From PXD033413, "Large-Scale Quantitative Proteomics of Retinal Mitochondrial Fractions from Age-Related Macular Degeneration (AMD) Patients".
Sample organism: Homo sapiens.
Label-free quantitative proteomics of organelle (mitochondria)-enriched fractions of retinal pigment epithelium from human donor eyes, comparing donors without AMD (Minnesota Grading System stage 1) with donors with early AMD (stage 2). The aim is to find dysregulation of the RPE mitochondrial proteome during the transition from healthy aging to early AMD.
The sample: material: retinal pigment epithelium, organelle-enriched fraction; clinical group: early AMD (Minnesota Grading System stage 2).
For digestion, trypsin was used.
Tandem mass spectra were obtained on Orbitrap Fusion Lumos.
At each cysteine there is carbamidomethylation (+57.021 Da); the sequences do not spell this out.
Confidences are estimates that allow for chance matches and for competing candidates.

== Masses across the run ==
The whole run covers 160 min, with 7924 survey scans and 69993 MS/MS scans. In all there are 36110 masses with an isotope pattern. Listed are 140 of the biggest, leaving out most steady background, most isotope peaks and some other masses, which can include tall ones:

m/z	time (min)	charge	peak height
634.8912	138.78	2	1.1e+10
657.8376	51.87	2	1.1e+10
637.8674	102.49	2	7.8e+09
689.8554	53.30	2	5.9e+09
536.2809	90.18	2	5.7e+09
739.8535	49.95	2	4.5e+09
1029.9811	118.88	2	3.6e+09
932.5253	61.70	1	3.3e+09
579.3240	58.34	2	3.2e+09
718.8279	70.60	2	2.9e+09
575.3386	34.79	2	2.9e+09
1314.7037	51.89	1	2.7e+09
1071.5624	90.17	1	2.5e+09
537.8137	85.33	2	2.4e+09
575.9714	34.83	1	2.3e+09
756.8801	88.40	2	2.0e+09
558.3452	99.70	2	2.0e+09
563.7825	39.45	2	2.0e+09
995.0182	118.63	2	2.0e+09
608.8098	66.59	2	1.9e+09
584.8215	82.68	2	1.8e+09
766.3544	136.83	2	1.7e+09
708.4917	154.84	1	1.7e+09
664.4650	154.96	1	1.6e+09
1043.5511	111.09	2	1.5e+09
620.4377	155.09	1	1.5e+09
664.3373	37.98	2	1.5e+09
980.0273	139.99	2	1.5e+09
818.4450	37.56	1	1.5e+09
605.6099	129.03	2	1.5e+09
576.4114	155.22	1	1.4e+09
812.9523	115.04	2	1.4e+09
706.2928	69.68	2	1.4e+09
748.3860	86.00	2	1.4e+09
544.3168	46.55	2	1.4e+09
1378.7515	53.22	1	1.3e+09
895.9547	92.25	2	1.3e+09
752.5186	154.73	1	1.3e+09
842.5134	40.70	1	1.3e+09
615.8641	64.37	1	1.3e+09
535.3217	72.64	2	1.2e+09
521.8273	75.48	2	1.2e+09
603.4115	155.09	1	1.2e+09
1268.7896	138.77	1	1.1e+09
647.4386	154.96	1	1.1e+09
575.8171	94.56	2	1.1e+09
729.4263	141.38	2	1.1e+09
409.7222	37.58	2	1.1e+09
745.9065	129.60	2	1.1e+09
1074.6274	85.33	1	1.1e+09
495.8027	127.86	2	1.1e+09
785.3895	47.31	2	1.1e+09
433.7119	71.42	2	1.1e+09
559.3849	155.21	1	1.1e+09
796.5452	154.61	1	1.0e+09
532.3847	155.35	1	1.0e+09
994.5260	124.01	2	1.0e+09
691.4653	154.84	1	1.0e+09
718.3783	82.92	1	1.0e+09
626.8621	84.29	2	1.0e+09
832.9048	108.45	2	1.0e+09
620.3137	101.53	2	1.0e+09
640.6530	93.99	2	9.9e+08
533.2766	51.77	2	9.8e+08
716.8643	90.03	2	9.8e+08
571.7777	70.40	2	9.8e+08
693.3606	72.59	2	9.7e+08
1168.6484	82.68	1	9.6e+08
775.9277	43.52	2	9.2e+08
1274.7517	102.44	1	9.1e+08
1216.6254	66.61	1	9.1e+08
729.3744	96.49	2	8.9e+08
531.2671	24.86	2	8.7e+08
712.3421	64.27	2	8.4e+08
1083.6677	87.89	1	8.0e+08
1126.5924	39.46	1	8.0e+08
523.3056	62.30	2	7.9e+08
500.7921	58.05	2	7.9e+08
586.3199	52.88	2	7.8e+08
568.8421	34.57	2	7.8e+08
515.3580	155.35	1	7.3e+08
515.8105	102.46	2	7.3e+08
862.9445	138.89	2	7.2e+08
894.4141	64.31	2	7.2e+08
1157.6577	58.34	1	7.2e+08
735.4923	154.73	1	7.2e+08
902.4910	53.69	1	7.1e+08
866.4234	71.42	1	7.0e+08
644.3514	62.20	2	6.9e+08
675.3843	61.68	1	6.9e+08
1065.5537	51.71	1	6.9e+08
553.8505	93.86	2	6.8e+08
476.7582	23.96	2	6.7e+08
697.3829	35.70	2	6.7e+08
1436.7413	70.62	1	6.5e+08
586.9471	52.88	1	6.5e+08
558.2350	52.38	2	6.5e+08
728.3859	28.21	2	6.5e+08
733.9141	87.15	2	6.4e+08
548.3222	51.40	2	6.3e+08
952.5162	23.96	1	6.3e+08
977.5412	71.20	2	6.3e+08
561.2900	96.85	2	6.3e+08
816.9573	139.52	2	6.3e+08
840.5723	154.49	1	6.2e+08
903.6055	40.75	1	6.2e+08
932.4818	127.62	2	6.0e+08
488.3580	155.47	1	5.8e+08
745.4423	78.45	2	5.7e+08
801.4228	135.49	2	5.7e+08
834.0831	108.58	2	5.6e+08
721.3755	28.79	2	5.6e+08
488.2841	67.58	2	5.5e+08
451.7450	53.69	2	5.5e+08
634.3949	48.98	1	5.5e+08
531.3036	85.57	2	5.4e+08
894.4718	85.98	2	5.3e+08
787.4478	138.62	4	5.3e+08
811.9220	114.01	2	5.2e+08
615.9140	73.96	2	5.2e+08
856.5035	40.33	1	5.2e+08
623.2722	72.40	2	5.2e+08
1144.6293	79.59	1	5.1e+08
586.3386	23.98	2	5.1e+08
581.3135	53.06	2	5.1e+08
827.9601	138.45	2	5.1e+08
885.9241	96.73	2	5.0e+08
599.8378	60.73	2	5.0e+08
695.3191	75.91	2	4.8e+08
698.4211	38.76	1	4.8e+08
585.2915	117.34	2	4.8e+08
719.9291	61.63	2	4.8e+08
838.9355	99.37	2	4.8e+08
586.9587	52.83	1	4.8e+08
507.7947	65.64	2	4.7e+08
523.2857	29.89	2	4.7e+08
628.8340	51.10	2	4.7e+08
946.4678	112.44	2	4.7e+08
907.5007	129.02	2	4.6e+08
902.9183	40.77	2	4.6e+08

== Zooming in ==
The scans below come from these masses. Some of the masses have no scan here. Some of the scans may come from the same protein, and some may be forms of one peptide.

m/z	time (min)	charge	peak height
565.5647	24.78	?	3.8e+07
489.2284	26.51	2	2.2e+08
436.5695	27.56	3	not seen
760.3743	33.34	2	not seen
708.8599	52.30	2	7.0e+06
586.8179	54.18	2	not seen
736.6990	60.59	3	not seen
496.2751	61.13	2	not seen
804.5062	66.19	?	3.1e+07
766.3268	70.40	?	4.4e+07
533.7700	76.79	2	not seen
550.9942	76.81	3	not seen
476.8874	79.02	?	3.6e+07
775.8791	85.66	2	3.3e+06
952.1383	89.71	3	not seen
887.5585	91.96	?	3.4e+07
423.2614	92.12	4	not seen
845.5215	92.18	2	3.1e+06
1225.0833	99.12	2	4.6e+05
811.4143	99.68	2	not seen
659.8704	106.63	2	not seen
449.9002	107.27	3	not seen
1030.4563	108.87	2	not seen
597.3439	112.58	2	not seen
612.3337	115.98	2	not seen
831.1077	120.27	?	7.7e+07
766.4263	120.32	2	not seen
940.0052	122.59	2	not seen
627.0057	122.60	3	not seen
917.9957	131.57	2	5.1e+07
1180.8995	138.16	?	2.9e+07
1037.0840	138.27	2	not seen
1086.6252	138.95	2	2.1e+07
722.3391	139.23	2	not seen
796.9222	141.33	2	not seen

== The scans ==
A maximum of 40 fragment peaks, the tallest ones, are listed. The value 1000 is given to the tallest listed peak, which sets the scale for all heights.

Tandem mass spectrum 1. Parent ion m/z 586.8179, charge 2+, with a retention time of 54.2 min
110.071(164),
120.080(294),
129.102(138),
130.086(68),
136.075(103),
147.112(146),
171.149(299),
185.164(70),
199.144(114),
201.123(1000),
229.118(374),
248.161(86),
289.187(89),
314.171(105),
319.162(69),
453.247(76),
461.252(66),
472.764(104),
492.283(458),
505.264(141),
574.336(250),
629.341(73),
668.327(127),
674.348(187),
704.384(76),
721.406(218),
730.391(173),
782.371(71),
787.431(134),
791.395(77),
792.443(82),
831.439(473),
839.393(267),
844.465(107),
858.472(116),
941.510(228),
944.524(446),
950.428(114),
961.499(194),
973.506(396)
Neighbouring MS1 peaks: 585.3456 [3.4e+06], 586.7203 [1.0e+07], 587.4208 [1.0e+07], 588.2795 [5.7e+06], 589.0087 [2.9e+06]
Suggested sequence: DILTTHPFTK
Certainty: 99%
Source protein: Unconventional myosin-VIIa (MYO7A, Q13402)
Ions assigned: 110.071 -> imm H, 120.080 -> imm F, 129.102 -> y1-H2O, 130.086 -> y1-NH3, 147.112 -> y1, 201.123 -> a2, 229.118 -> b2, 248.161 -> y2, 453.247 -> int. LTTH, 472.764 -> y8++, 492.283 -> y4, 629.341 -> y5, 730.391 -> y6, 831.439 -> y7, 944.524 -> y8
Likely co-fragmented peptide: KFNALFAQGNYSEAAK [z=3] - 289.187 -> y3, 461.252 -> b4, 505.264 -> y5, 574.336 -> b5, 668.327 -> y6, 721.406 -> b6, 782.371 -> y7, 792.443 -> b7, 839.393 -> y8

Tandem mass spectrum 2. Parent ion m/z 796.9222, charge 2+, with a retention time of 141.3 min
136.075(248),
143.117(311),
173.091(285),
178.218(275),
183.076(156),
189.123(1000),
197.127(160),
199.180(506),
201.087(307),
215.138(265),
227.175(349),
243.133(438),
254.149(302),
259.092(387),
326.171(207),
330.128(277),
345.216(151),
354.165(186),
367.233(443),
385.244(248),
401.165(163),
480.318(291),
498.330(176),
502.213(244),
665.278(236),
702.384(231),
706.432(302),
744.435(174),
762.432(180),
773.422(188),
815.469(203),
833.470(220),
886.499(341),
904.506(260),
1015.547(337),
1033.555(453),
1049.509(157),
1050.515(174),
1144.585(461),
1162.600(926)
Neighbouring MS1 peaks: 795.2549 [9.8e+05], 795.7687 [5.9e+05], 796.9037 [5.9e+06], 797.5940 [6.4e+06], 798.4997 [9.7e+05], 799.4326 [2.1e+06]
Suggested sequence: LLGTIYTAAEEIEAV
Certainty: 99%
Source protein: Hydroxysteroid dehydrogenase-like protein 2 (HSDL2, Q6YN16)
Ions assigned: 136.075 -> imm Y, 173.091 -> int. TA, 183.076 -> int. AE-H2O, 189.123 -> y2, 197.127 -> int. TI-H2O, 199.180 -> a2, 201.087 -> int. AE, 215.138 -> int. TI, 227.175 -> b2, 243.133 -> int. EI, 259.092 -> int. EE, 330.128 -> int. AEE, 367.233 -> b4-H2O, 385.244 -> b4, 401.165 -> int. AAEE, 480.318 -> b5-H2O, 498.330 -> b5, 744.435 -> b7-H2O, 762.432 -> b7, 815.469 -> b8-H2O, 833.470 -> b8, 886.499 -> b9-H2O, 904.506 -> b9, 1015.547 -> b10-H2O, 1033.555 -> b10, 1144.585 -> b11-H2O, 1162.600 -> b11

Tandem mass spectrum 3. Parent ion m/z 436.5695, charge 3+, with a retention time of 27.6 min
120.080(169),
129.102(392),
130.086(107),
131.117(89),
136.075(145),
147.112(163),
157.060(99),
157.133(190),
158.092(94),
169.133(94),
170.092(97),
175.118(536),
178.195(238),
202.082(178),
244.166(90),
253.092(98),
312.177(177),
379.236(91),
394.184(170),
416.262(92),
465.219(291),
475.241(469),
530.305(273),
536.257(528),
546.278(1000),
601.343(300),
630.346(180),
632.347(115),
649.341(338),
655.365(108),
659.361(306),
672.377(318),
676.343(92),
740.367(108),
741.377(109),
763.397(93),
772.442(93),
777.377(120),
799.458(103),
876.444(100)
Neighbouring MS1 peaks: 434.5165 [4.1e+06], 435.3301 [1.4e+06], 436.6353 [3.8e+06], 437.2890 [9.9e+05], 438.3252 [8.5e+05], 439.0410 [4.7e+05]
Suggested sequence: AAHNAALLAYHR
Certainty: 99%
Source protein: Prenylcysteine oxidase 1 (PCYOX1, Q9UHG3)
Ions assigned: 136.075 -> imm Y, 158.092 -> y1-NH3, 175.118 -> y1, 312.177 -> y2, 394.184 -> b4, 465.219 -> b5, 475.241 -> y3, 536.257 -> b6, 546.278 -> y4, 649.341 -> b7, 659.361 -> y5, 772.442 -> y6

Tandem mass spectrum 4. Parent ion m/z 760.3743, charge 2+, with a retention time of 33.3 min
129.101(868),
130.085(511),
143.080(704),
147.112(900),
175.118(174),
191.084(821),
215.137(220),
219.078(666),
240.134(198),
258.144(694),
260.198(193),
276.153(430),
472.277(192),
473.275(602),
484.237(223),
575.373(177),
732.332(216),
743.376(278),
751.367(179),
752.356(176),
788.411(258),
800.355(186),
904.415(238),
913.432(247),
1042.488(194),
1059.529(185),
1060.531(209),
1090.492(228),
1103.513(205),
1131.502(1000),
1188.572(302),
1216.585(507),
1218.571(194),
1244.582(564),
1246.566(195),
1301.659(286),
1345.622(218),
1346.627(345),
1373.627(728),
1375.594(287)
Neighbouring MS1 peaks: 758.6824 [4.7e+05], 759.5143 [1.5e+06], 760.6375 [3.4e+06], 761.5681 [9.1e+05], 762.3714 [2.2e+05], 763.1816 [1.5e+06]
Suggested sequence: SMLEDRPTSNLEK
Certainty: 99%
Source protein: Unconventional myosin-VIIa (MYO7A, Q13402)
Ions assigned: 129.101 -> y1-H2O, 130.085 -> y1-NH3, 147.112 -> y1, 191.084 -> a2, 219.078 -> b2, 258.144 -> y2-H2O, 276.153 -> y2, 732.332 -> b6, 751.367 -> precursor-H2O++, 788.411 -> y7, 1059.529 -> y9, 1060.531 -> y9 isotope, 1103.513 -> a10, 1131.502 -> b10, 1188.572 -> y10, 1216.585 -> a11, 1244.582 -> b11, 1301.659 -> y11, 1373.627 -> b12

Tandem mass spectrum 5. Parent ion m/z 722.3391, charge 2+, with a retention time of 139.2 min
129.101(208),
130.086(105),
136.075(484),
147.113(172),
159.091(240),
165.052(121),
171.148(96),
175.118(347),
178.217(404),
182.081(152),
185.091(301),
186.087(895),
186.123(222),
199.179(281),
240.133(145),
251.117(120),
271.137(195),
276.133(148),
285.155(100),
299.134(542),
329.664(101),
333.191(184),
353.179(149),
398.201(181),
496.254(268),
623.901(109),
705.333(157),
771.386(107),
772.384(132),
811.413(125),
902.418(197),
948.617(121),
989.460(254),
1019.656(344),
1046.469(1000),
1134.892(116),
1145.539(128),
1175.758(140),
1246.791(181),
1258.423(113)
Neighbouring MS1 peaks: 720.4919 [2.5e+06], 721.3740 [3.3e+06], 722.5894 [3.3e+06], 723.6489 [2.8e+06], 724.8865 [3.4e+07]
Suggested sequence: [Acetyl]-AANVGSMFQYWK
Certainty: 99%
Source protein: Protein CASP (CUX1, Q13948) (or a close relative)
Ions assigned: 129.101 -> y1-H2O, 130.086 -> y1-NH3, 136.075 -> imm Y, 147.113 -> y1, 159.091 -> imm W, 185.091 -> b2, 186.087 -> int. AN, 271.137 -> a3, 276.133 -> int. FQ, 285.155 -> int. ANV, 299.134 -> b3, 333.191 -> y2, 398.201 -> b4, 496.254 -> y3, 771.386 -> y5, 902.418 -> y6, 989.460 -> y7, 1046.469 -> y8, 1145.539 -> y9

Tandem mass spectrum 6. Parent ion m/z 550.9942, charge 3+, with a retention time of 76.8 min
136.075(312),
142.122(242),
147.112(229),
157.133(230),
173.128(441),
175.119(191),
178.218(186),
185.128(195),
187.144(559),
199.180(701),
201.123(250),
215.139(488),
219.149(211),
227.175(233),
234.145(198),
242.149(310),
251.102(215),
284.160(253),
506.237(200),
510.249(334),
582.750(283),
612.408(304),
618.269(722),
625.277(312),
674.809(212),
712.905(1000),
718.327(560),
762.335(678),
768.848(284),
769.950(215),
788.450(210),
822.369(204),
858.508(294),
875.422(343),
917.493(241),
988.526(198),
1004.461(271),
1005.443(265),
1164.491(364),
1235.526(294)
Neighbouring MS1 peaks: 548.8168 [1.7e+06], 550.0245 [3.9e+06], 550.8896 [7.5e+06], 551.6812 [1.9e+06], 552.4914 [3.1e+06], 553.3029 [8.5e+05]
Suggested sequence: LLGALCLQRPPVVSK
Certainty: 45%
Source protein: Large ribosomal subunit protein mL46 (MRPL46, Q9H2W6), if the peptide is right
Ions assigned: 147.112 -> y1, 199.180 -> a2, 227.175 -> b2, 234.145 -> y2, 712.905 -> y13++

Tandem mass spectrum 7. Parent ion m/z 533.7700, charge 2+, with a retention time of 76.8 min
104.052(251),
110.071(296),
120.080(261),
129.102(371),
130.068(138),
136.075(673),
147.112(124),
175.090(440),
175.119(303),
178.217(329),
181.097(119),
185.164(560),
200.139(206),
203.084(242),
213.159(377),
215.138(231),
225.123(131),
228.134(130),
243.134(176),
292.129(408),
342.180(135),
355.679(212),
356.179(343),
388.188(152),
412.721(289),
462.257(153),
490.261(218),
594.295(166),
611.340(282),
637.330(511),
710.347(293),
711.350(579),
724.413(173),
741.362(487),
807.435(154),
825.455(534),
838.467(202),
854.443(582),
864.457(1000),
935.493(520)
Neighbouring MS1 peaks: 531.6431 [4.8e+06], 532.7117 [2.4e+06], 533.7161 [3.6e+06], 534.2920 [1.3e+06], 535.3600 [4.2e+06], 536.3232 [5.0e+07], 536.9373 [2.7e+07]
Suggested sequence: MAGGLFSIDR
Certainty: 99%
Source protein: Polypeptide N-acetylgalactosaminyltransferase 1 (GALNT1, Q10472) (or a close relative)
Ions assigned: 104.052 -> imm M, 120.080 -> imm F, 175.090 -> a2, 175.119 -> y1, 203.084 -> b2, 228.134 -> int. GGL, 490.261 -> y4, 637.330 -> y5, 807.435 -> y7, 864.457 -> y8, 935.493 -> y9

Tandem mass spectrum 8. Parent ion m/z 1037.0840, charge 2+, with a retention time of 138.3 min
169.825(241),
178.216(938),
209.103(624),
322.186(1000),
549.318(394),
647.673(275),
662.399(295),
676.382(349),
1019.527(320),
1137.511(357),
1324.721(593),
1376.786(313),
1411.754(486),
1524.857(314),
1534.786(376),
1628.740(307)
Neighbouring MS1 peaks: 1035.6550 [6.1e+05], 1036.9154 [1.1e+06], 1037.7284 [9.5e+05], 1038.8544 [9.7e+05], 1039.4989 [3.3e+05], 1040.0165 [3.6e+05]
Suggested sequence: AHILNISPPLNLNPVWFK
Certainty: 90%
Source protein: Hydroxysteroid dehydrogenase-like protein 2 (HSDL2, Q6YN16)
Ions assigned: 209.103 -> b2, 322.186 -> b3, 549.318 -> b5, 662.399 -> b6, 676.382 -> y5, 1411.754 -> y12, 1524.857 -> y13

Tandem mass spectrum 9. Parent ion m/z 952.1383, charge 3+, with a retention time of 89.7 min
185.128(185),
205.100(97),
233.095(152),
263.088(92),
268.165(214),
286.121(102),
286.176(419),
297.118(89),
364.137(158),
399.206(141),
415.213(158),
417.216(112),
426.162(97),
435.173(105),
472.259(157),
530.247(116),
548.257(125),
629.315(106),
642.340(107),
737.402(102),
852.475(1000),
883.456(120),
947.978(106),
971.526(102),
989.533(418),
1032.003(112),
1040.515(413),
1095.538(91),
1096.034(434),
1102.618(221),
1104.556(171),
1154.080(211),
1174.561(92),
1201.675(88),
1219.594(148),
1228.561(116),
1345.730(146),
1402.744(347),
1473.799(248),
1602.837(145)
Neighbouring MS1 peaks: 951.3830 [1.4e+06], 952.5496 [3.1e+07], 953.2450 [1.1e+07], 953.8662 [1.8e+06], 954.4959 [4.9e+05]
Suggested sequence: LATMMVQGQEYEAGGSVIHPLNLHMK
Certainty: 99%
Source protein: Prenylcysteine oxidase 1 (PCYOX1, Q9UHG3)
Ions assigned: 185.128 -> b2, 205.100 -> int. TM-CO, 233.095 -> int. TM, 263.088 -> int. MM, 268.165 -> b3-H2O, 286.176 -> b3, 364.137 -> int. TMM, 399.206 -> b4-H2O, 415.213 -> y3, 417.216 -> b4, 435.173 -> int. ATMM, 530.247 -> b5-H2O, 548.257 -> b5, 629.315 -> b6-H2O, 642.340 -> y5, 737.402 -> y14++, 852.475 -> y7, 883.456 -> y16++, 947.978 -> y17++, 989.533 -> y8, 1032.003 -> y19-NH3++, 1040.515 -> y19++, 1095.538 -> y20-H2O++, 1096.034 -> y20-NH3++, 1102.618 -> y9, 1104.556 -> y20++, 1154.080 -> y21++, 1201.675 -> y10, 1219.594 -> y22++, 1345.730 -> y12, 1473.799 -> y14, 1602.837 -> y15

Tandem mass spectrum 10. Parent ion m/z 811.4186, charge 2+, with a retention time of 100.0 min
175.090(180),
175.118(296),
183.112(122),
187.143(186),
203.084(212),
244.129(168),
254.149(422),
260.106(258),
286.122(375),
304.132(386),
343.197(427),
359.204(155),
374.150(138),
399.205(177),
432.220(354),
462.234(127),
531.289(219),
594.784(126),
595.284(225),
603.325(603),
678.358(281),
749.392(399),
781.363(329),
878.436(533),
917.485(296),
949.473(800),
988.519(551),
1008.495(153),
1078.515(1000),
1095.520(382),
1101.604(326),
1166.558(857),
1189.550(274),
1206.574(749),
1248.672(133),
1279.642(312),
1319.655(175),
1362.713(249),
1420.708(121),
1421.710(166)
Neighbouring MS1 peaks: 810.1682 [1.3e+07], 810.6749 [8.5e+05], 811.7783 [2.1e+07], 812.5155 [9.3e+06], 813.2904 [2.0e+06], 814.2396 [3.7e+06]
Suggested sequence: VTAAIASNIWAAYDR
Certainty: 99%
Source protein: Ragulator complex protein LAMTOR2 (LAMTOR2, Q9Y2Q5)
Ions assigned: 175.118 -> y1, 183.112 -> b2-H2O, 244.129 -> int. TAA, 254.149 -> b3-H2O, 343.197 -> b4, 595.284 -> y5, 781.363 -> y6, 1008.495 -> y8, 1095.520 -> y9, 1166.558 -> y10, 1279.642 -> y11, 1421.710 -> y13
Likely co-fragmented peptide: AMTLQEAEAFVGAER [z=2] - 203.084 -> b2, 304.132 -> b3, 432.220 -> y4, 531.289 -> y5, 678.358 -> y6, 749.392 -> y7, 878.436 -> y8, 949.473 -> y9, 1078.515 -> y10, 1206.574 -> y11, 1319.655 -> y12, 1420.708 -> y13

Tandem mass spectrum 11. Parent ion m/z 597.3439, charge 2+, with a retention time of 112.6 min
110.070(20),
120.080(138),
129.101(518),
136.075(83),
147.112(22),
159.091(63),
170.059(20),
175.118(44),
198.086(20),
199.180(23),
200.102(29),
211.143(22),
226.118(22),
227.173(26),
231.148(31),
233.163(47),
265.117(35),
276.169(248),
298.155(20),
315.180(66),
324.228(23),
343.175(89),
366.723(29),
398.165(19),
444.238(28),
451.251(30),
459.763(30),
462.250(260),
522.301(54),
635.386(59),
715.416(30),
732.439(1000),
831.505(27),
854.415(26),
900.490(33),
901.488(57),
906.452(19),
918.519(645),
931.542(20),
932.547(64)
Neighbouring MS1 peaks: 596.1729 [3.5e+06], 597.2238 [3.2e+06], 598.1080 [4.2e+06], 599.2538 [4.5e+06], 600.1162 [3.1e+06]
Suggested sequence: FKWPLLFSR
Certainty: 99%
Source protein: Unconventional myosin-VIIa (MYO7A, Q13402)
Ions assigned: 120.080 -> imm F, 159.091 -> imm W, 175.118 -> y1, 199.180 -> int. LL-CO, 211.143 -> int. PL, 227.173 -> int. LL, 276.169 -> b2, 315.180 -> int. KW, 324.228 -> int. PLL, 366.723 -> y6++, 444.238 -> b3-H2O, 451.251 -> y7-NH3++, 459.763 -> y7++, 462.250 -> b3, 522.301 -> y4, 635.386 -> y5, 715.416 -> y6-NH3, 732.439 -> y6, 901.488 -> y7-NH3, 918.519 -> y7

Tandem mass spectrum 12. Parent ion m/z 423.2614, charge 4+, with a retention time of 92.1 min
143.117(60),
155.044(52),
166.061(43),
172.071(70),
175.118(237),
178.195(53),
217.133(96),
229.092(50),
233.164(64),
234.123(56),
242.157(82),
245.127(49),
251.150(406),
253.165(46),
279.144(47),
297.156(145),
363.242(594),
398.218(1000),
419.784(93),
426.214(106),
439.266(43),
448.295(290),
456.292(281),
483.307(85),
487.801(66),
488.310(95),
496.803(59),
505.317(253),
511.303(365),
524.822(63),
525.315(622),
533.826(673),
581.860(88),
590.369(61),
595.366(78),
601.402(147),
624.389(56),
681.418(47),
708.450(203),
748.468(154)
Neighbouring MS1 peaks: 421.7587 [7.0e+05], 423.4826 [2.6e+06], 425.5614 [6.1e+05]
Suggested sequence: LHFIIGNGILRPALR
Certainty: 99%
Source protein: Unconventional myosin-VIIa (MYO7A, Q13402)
Ions assigned: 172.071 -> int. GN, 175.118 -> y1, 229.092 -> int. GNG, 251.150 -> b2, 363.242 -> y6++, 398.218 -> b3, 419.784 -> y7++, 439.266 -> y4-NH3, 448.295 -> y8++, 456.292 -> y4, 483.307 -> a4, 496.803 -> y9-NH3++, 505.317 -> y9++, 511.303 -> b4, 525.315 -> y10-NH3++, 533.826 -> y10++, 581.860 -> y11-NH3++, 590.369 -> y11++, 595.366 -> y5-NH3, 624.389 -> b5, 708.450 -> y6-NH3

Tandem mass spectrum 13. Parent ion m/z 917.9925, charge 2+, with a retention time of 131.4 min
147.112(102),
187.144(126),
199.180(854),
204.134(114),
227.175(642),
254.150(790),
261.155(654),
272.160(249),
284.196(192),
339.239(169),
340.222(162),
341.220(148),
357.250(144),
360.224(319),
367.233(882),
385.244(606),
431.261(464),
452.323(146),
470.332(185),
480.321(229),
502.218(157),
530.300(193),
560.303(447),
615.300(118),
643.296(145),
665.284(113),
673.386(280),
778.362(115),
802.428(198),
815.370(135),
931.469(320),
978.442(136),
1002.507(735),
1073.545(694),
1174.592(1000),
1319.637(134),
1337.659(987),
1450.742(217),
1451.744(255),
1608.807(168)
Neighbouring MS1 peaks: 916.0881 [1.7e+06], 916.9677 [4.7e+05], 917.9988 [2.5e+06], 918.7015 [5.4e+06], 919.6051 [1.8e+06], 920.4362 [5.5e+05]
Relative to scan 2, the neutral mass is about 242.14 Da heavier. Recurring here: that scan's b2 and b4. Shifted by that mass: that scan's y2 to 431.261 (y5 here).
Suggested sequence: LLGTIYTAAEEIEAVGGK
Certainty: 99%
Source protein: Hydroxysteroid dehydrogenase-like protein 2 (HSDL2, Q6YN16)
Ions assigned: 147.112 -> y1, 199.180 -> a2, 204.134 -> y2, 227.175 -> b2, 254.150 -> int. LGT-H2O, 261.155 -> y3, 272.160 -> int. LGT, 284.196 -> b3, 357.250 -> a4, 360.224 -> y4, 367.233 -> b4-H2O, 385.244 -> b4, 431.261 -> y5, 480.321 -> b5-H2O, 560.303 -> y6, 673.386 -> y7, 802.428 -> y8, 931.469 -> y9, 1002.507 -> y10, 1073.545 -> y11, 1174.592 -> y12, 1319.637 -> y13-H2O, 1337.659 -> y13, 1450.742 -> y14, 1451.744 -> y14 isotope, 1608.807 -> y16

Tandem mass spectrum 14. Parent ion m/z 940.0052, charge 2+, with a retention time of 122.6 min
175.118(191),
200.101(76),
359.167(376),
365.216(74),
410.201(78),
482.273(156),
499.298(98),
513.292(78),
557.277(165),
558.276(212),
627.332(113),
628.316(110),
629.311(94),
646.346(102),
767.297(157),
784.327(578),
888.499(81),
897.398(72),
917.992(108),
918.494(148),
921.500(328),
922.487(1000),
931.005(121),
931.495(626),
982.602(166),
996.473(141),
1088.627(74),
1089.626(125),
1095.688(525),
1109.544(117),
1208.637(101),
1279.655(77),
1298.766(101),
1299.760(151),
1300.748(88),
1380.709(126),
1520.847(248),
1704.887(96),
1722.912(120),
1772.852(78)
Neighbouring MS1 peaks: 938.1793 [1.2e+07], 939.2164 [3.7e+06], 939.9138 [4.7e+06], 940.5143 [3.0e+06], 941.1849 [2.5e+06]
Suggested sequence: RSDFYDIVLVATPLNR
Certainty: 99%
Source protein: Prenylcysteine oxidase 1 (PCYOX1, Q9UHG3)
Ions assigned: 175.118 -> y1, 359.167 -> b3, 482.273 -> y4-NH3, 499.298 -> y4, 767.297 -> b6-NH3, 784.327 -> b6, 897.398 -> b7, 931.005 -> precursor-H2O++, 931.495 -> precursor-NH3++, 982.602 -> y9, 996.473 -> b8, 1095.688 -> y10, 1109.544 -> b9, 1208.637 -> b10, 1279.655 -> b11, 1380.709 -> b12, 1520.847 -> y13, 1704.887 -> b15, 1722.912 -> y15

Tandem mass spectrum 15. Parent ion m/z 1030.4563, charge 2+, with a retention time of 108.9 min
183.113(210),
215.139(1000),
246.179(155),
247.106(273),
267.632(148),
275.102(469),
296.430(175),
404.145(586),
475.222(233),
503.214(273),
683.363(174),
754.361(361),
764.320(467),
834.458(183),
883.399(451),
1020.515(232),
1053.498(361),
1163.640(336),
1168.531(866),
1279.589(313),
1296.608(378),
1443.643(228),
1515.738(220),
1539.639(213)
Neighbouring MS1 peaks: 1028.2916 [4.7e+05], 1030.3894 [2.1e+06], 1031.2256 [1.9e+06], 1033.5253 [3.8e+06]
Suggested sequence: no peptide assigned

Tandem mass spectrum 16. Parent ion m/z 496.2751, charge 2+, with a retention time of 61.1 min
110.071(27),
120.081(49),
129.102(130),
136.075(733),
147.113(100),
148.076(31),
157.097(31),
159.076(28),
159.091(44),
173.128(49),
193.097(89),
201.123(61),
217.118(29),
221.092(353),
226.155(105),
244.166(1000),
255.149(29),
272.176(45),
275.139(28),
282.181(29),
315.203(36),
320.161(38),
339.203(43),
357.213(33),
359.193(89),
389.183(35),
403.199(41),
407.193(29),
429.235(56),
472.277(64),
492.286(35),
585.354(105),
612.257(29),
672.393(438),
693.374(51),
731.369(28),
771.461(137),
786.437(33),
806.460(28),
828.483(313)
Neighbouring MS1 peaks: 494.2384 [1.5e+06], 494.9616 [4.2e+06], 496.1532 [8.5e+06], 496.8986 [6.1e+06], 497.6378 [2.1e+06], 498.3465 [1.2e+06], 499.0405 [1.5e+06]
Suggested sequence: YGVSLIDPK
Certainty: 99%
Source protein: Unconventional myosin-VIIa (MYO7A, Q13402)
Ions assigned: 129.102 -> y1-H2O, 136.075 -> imm Y, 147.113 -> y1, 157.097 -> int. GV, 173.128 -> int. SL-CO, 193.097 -> a2, 201.123 -> int. SL, 221.092 -> b2, 226.155 -> y2-H2O, 244.166 -> y2, 320.161 -> b3, 357.213 -> int. GVSL, 359.193 -> y3, 389.183 -> b4-H2O, 407.193 -> b4, 429.235 -> int. SLID, 472.277 -> y4, 672.393 -> y6, 771.461 -> y7, 828.483 -> y8

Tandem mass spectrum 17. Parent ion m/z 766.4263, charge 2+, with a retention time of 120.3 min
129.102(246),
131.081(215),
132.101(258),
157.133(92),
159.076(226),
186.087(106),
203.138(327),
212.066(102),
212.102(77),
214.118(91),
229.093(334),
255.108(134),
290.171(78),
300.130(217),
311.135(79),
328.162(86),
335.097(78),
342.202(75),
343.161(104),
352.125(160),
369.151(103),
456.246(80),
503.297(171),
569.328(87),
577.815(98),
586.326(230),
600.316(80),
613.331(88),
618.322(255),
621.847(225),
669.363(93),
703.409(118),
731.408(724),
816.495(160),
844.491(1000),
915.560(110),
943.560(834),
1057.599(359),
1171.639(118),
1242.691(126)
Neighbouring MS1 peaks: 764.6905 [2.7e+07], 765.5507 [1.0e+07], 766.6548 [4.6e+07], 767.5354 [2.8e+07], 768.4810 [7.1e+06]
Suggested sequence: KFGGIDILVNNASAI
Certainty: 99%
Source protein: Hydroxysteroid dehydrogenase-like protein 2 (HSDL2, Q6YN16)
Ions assigned: 131.081 -> int. AS-CO, 132.101 -> y1, 159.076 -> int. AS, 186.087 -> int. NA, 203.138 -> y2, 214.118 -> int. VN, 229.093 -> int. NN, 290.171 -> y3, 300.130 -> int. NNA, 328.162 -> int. VNN, 342.202 -> int. IDI, 343.161 -> int. GGID, 503.297 -> b5, 577.815 -> b11-NH3++, 586.326 -> b11++, 600.316 -> b6-H2O, 613.331 -> b12-NH3++, 618.322 -> b6, 621.847 -> b12++, 703.409 -> a7, 731.408 -> b7, 816.495 -> a8, 844.491 -> b8, 915.560 -> a9, 943.560 -> b9, 1057.599 -> b10, 1171.639 -> b11, 1242.691 -> b12

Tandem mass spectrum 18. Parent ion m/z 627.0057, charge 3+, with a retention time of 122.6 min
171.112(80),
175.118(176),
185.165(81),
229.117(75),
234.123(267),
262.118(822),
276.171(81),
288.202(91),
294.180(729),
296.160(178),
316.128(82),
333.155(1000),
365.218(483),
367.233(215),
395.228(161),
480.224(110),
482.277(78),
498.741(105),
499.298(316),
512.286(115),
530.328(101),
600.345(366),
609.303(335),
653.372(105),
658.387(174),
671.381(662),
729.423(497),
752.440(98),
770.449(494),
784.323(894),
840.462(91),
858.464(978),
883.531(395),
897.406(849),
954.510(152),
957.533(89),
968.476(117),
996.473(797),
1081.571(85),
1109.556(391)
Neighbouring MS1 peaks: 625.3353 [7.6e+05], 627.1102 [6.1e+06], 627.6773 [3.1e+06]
The same neutral mass as scan 14, in a different charge state and at about the same time. The peaks in common include that scan's b6, b7, b8, b9, y1 and y4.
Suggested sequence: RSDFYDIVLVATPLNR
Certainty: 99%
Source protein: Prenylcysteine oxidase 1 (PCYOX1, Q9UHG3)
Ions assigned: 171.112 -> int. VA, 175.118 -> y1, 229.117 -> int. DI, 498.741 -> b8++, 499.298 -> y4, 600.345 -> y5, 653.372 -> y6-H2O, 671.381 -> y6, 752.440 -> y7-H2O, 770.449 -> y7, 784.323 -> b6, 883.531 -> y8, 897.406 -> b7, 968.476 -> a8, 996.473 -> b8, 1109.556 -> b9

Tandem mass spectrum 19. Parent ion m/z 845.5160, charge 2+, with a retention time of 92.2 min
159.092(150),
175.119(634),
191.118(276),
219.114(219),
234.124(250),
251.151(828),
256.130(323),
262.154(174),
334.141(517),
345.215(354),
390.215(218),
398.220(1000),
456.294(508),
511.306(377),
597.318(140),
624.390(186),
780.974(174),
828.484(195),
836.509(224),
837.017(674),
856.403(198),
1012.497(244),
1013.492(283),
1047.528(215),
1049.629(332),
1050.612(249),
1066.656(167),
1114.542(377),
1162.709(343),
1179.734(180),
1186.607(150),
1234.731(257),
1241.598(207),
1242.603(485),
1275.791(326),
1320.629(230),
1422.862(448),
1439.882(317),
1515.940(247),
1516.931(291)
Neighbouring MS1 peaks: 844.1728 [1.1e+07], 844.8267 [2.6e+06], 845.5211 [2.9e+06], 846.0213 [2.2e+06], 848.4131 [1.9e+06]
Same neutral mass as scan 12, in a different charge state and at about the same time. Shared peaks include scan 12's b2, b3, b4, b5, y1 and y4.
Suggested sequence: LHFIIGNGILRPALR
Certainty: 90%
Source protein: Unconventional myosin-VIIa (MYO7A, Q13402)
Ions assigned: 175.119 -> y1, 251.151 -> b2, 398.220 -> b3, 456.294 -> y4, 511.306 -> b4, 624.390 -> b5, 836.509 -> precursor-H2O++, 837.017 -> precursor-NH3++, 1049.629 -> y10-NH3, 1066.656 -> y10, 1162.709 -> y11-NH3, 1179.734 -> y11, 1234.731 -> b11, 1275.791 -> y12-NH3, 1422.862 -> y13-NH3, 1439.882 -> y13, 1515.940 -> b14, 1516.931 -> b14 isotope

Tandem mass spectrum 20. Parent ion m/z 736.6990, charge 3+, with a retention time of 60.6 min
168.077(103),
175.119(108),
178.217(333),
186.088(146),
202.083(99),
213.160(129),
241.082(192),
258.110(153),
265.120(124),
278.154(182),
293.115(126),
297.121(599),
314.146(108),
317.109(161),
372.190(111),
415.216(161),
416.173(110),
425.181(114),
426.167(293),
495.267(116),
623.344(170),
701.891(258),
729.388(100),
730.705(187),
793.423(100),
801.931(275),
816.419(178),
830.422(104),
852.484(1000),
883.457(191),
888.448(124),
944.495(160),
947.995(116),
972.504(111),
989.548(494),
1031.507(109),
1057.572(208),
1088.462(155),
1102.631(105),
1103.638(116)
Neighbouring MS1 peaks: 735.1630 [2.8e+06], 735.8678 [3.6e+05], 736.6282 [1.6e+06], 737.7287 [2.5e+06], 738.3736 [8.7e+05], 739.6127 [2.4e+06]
Relative to scan 9, the neutral mass is about 646.32 Da lighter. Recurring here: that scan's y3, y7, y8, y9, y16++ and y17++.
Suggested sequence: QGQEYEAGGSVIHPLNLHMK
Certainty: 99%
Source protein: Prenylcysteine oxidase 1 (PCYOX1, Q9UHG3)
Ions assigned: 168.077 -> b2-H2O, 186.088 -> b2, 202.083 -> int. GGS, 213.160 -> int. VI, 258.110 -> int. QE, 265.120 -> int. EY-CO, 278.154 -> y2, 293.115 -> int. EY, 297.121 -> b3-NH3, 314.146 -> b3, 415.216 -> y3, 425.181 -> b4-H2O, 426.167 -> b4-NH3, 495.267 -> y8++, 701.891 -> y13++, 730.705 -> precursor-H2O+++, 793.423 -> y15-NH3++, 801.931 -> y15++, 852.484 -> y7, 883.457 -> y16++, 888.448 -> b17-H2O++, 947.995 -> y17++, 972.504 -> y8-NH3, 989.548 -> y8, 1031.507 -> b19++, 1088.462 -> b11-H2O, 1102.631 -> y9, 1103.638 -> y9 isotope

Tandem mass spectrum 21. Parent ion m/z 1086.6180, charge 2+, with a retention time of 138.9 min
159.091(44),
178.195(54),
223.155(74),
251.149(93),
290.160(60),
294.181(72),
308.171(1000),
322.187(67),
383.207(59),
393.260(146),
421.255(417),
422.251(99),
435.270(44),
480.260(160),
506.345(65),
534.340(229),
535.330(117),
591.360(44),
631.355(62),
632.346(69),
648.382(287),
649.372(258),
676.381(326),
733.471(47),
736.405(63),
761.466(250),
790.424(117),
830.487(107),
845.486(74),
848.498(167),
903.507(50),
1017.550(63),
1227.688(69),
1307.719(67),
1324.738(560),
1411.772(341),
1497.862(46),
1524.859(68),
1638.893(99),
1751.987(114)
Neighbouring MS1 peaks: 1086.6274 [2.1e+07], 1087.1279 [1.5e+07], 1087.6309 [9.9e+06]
Compared with scan 8, this peptide measures about 99.07 Da heavier. The peaks in common include scan 8's y5, y12 and y13. Moved by the same mass: scan 8's b2 to 308.171 (b3 here), b3 to 421.255 (b4 here), b5 to 648.382 (b6 here), b6 to 761.466 (b7 here).
Suggested sequence: VAHILNISPPLNLNPVWFK
Certainty: 99%
Source protein: Hydroxysteroid dehydrogenase-like protein 2 (HSDL2, Q6YN16)
Ions assigned: 159.091 -> imm W, 223.155 -> int. HI-CO, 251.149 -> int. HI, 290.160 -> b3-H2O, 294.181 -> y2, 308.171 -> b3, 322.187 -> int. AHI, 383.207 -> int. PVW, 393.260 -> a4, 421.255 -> b4, 435.270 -> int. AHIL, 480.260 -> y3, 506.345 -> a5, 534.340 -> b5, 631.355 -> b6-NH3, 648.382 -> b6, 676.381 -> y5, 733.471 -> a7, 761.466 -> b7, 790.424 -> y6, 830.487 -> b8-H2O, 848.498 -> b8, 903.507 -> y7, 1017.550 -> y8, 1227.688 -> y10, 1307.719 -> y11-NH3, 1324.738 -> y11, 1411.772 -> y12, 1524.859 -> y13, 1638.893 -> y14, 1751.987 -> y15

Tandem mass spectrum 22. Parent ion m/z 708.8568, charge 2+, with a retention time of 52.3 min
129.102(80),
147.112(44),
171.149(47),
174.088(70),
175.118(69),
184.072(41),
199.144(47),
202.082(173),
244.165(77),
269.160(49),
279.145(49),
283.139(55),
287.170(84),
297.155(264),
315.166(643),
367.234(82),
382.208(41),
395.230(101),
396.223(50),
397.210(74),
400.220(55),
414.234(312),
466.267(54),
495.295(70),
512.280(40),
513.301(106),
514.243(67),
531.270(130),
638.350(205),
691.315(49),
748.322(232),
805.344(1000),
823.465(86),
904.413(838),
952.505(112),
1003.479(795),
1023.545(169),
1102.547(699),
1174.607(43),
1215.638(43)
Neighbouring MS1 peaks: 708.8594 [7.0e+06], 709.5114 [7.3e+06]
Suggested sequence: NSIVVVGGCPVCR
Certainty: 99%
Source protein: Membrane protein BRI3 (BRI3, O95415)
Ions assigned: 171.149 -> int. VV-CO, 174.088 -> a2, 175.118 -> y1, 184.072 -> b2-H2O, 199.144 -> int. VV, 202.082 -> b2, 287.170 -> a3, 297.155 -> b3-H2O, 315.166 -> b3, 396.223 -> b4-H2O, 397.210 -> b4-NH3, 414.234 -> b4, 495.295 -> b5-H2O, 513.301 -> b5, 514.243 -> y4-NH3, 531.270 -> y4, 748.322 -> y6, 805.344 -> y7, 904.413 -> y8, 1003.479 -> y9, 1102.547 -> y10, 1215.638 -> y11

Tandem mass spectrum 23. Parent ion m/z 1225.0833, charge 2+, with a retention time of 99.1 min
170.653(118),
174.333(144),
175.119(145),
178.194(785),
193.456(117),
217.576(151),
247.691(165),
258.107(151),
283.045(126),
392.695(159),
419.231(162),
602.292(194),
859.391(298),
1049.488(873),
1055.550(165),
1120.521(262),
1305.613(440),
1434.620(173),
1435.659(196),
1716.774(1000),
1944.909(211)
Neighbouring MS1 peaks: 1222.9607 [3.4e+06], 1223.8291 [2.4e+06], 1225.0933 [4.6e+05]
Suggested sequence: FLGTSGGLPGQEGQAPSGFEDLER
Certainty: 90%
Source protein: Unconventional myosin-VIIa (MYO7A, Q13402)
Ions assigned: 175.119 -> y1, 258.107 -> int. QE, 419.231 -> b4, 602.292 -> b7-H2O, 1049.488 -> y9, 1120.521 -> y10, 1305.613 -> y12, 1716.774 -> y16

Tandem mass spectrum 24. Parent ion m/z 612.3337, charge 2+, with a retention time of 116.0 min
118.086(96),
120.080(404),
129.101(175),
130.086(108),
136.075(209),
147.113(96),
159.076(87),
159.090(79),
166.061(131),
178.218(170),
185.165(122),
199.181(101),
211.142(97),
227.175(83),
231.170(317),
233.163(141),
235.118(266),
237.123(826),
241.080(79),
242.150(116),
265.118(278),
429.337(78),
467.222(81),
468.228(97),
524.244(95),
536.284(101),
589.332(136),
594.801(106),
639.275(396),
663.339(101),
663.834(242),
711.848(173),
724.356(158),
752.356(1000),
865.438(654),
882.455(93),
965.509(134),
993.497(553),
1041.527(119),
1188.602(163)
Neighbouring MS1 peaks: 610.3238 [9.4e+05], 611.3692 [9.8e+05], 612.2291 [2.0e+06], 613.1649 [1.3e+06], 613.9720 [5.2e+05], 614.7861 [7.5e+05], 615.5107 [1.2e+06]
Suggested sequence: DTLHGDIIQLV
Certainty: 99%
Source protein: Unconventional myosin-VIIa (MYO7A, Q13402)
Ions assigned: 118.086 -> y1, 231.170 -> y2, 467.222 -> b4, 524.244 -> b5, 639.275 -> b6, 724.356 -> a7, 752.356 -> b7, 865.438 -> b8, 993.497 -> b9

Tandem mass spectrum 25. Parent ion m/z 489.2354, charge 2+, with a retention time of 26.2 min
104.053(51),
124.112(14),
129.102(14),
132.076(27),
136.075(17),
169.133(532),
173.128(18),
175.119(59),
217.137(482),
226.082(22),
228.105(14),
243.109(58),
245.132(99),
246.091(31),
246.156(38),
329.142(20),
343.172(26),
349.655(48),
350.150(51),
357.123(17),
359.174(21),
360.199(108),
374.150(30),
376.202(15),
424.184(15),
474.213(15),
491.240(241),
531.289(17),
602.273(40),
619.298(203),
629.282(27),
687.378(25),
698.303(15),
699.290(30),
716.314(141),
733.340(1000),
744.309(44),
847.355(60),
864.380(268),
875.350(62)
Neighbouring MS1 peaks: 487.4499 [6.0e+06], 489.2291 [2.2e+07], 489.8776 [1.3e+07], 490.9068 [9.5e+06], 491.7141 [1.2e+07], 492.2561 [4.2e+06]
Suggested sequence: LMNQMNAR
Certainty: 99%
Source protein: Hydroxysteroid dehydrogenase-like protein 2 (HSDL2, Q6YN16)
Ions assigned: 104.053 -> imm M, 175.119 -> y1, 217.137 -> a2, 243.109 -> int. NQ, 245.132 -> b2, 246.091 -> int. MN, 246.156 -> y2, 343.172 -> y3-NH3, 359.174 -> b3, 360.199 -> y3, 374.150 -> int. MNQ, 424.184 -> y7-NH3++, 474.213 -> y4-NH3, 491.240 -> y4, 602.273 -> y5-NH3, 619.298 -> y5, 716.314 -> y6-NH3, 733.340 -> y6, 847.355 -> y7-NH3, 864.380 -> y7

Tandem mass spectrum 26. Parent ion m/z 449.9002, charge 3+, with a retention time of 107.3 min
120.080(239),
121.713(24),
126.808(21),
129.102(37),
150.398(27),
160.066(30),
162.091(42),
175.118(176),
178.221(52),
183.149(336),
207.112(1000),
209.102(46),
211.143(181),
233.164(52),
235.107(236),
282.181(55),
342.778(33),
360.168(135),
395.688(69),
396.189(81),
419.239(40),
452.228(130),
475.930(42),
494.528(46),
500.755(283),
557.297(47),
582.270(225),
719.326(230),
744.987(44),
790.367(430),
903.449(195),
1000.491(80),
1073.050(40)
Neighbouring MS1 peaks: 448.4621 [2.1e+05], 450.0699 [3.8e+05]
Suggested sequence: SFLPLAHMFER
Certainty: 99%
Source protein: Long-chain-fatty-acid--CoA ligase 6 (ACSL6, Q9UKU0) (or a close relative)
Ions assigned: 120.080 -> imm F, 175.118 -> y1, 183.149 -> int. LP-CO, 207.112 -> a2, 209.102 -> int. AH, 211.143 -> int. LP, 235.107 -> b2, 282.181 -> int. PLA, 360.168 -> y5++, 395.688 -> y6++, 419.239 -> int. PLAH, 452.228 -> y7++, 500.755 -> y8++, 557.297 -> y9++, 582.270 -> y4, 719.326 -> y5, 790.367 -> y6, 903.449 -> y7

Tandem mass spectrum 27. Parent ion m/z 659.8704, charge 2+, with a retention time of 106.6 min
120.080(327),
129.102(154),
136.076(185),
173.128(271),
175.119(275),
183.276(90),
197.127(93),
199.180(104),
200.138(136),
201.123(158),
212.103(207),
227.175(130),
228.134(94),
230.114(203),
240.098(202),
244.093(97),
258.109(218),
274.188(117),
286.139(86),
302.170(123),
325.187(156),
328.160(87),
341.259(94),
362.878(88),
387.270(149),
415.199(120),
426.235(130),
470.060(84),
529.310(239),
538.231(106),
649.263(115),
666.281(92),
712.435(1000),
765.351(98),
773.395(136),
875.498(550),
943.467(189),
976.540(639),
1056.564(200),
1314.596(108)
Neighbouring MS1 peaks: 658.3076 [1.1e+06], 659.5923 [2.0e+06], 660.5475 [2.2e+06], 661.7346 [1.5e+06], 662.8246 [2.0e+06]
Suggested sequence: AASLTYPLDLVR
Certainty: 99%
Source protein: Mitochondrial coenzyme A transporter SLC25A42 (SLC25A42, Q86VD7)
Ions assigned: 136.076 -> imm Y, 173.128 -> int. SL-CO, 175.119 -> y1, 201.123 -> int. SL, 212.103 -> b3-H2O, 230.114 -> b3, 274.188 -> y2, 302.170 -> int. SLT, 325.187 -> b4-H2O, 387.270 -> y3, 426.235 -> b5-H2O, 712.435 -> y6, 875.498 -> y7, 976.540 -> y8

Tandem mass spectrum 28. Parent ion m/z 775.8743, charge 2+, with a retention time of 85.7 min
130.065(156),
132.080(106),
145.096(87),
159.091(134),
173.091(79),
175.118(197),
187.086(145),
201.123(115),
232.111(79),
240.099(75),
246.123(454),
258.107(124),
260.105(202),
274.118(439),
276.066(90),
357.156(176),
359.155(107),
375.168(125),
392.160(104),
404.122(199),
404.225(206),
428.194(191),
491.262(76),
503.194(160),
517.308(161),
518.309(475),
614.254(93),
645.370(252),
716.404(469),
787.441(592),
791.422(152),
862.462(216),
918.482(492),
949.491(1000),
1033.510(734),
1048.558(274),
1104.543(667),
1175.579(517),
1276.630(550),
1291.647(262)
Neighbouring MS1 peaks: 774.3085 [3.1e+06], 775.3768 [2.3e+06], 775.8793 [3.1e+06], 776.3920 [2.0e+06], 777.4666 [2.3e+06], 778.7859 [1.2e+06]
Suggested sequence: VCDQVSACIPVFR
Certainty: 99%
Source protein: Alpha-1,3/1,6-mannosyltransferase ALG2 (ALG2, Q9H553)
Ions assigned: 175.118 -> y1, 232.111 -> a2, 260.105 -> b2, 404.122 -> int. CDQ, 404.225 -> y3-NH3, 503.194 -> b4, 518.309 -> y4, 791.422 -> y6, 862.462 -> y7, 949.491 -> y8, 1048.558 -> y9, 1291.647 -> y11

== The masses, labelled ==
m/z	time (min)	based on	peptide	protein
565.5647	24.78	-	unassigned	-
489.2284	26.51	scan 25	LMNQMNAR	HSDL2
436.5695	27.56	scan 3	AAHNAALLAYHR	PCYOX1
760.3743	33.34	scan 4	SMLEDRPTSNLEK	MYO7A
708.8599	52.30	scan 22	NSIVVVGGCPVCR	BRI3
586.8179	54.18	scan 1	DILTTHPFTK	MYO7A
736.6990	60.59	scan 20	QGQEYEAGGSVIHPLNLHMK	PCYOX1
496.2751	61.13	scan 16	YGVSLIDPK	MYO7A
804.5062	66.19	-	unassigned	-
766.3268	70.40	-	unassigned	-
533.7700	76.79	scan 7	MAGGLFSIDR	GALNT1 (or a close relative)
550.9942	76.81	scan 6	LLGALCLQRPPVVSK (only a guess)	MRPL46, if the peptide is right
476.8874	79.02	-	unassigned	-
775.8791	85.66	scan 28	VCDQVSACIPVFR	ALG2
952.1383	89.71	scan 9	LATMMVQGQEYEAGGSVIHPLNLHMK	PCYOX1
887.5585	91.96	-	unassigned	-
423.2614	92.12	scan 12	LHFIIGNGILRPALR	MYO7A
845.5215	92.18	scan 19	LHFIIGNGILRPALR	MYO7A
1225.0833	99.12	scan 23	FLGTSGGLPGQEGQAPSGFEDLER	MYO7A
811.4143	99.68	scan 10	VTAAIASNIWAAYDR	LAMTOR2
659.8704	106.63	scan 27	AASLTYPLDLVR	SLC25A42
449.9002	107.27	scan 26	SFLPLAHMFER	ACSL6 (or a close relative)
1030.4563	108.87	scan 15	unassigned	-
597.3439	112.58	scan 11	FKWPLLFSR	MYO7A
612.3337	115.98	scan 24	DTLHGDIIQLV	MYO7A
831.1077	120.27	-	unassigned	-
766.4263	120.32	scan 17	KFGGIDILVNNASAI	HSDL2
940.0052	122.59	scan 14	RSDFYDIVLVATPLNR	PCYOX1
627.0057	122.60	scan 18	RSDFYDIVLVATPLNR	PCYOX1
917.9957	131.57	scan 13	LLGTIYTAAEEIEAVGGK	HSDL2
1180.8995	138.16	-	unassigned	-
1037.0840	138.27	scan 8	AHILNISPPLNLNPVWFK	HSDL2
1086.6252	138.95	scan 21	VAHILNISPPLNLNPVWFK	HSDL2
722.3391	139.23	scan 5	[Acetyl]-AANVGSMFQYWK	CUX1 (or a close relative)
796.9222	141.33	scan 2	LLGTIYTAAEEIEAV	HSDL2

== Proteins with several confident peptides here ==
- Scans 1, 4, 11, 12, 16, 19, 23 and 24: 7 peptides of Unconventional myosin-VIIa (MYO7A, Q13402). These scans cover residues 571-581, 949-972, 1141-1168, 1464-1472, 2136-2144 and 2147-2156 of its 2215 residues.
- Scans 2, 8, 13, 17, 21 and 25: 6 peptides of Hydroxysteroid dehydrogenase-like protein 2 (HSDL2, Q6YN16). These scans cover residues 50-67, 91-105, 145-163 and 410-417 of its 418 residues.
- Scans 3, 9, 14, 18 and 20: 4 peptides of Prenylcysteine oxidase 1 (PCYOX1, Q9UHG3). These scans cover residues 75-100, 304-319 and 473-484 of its 505 residues.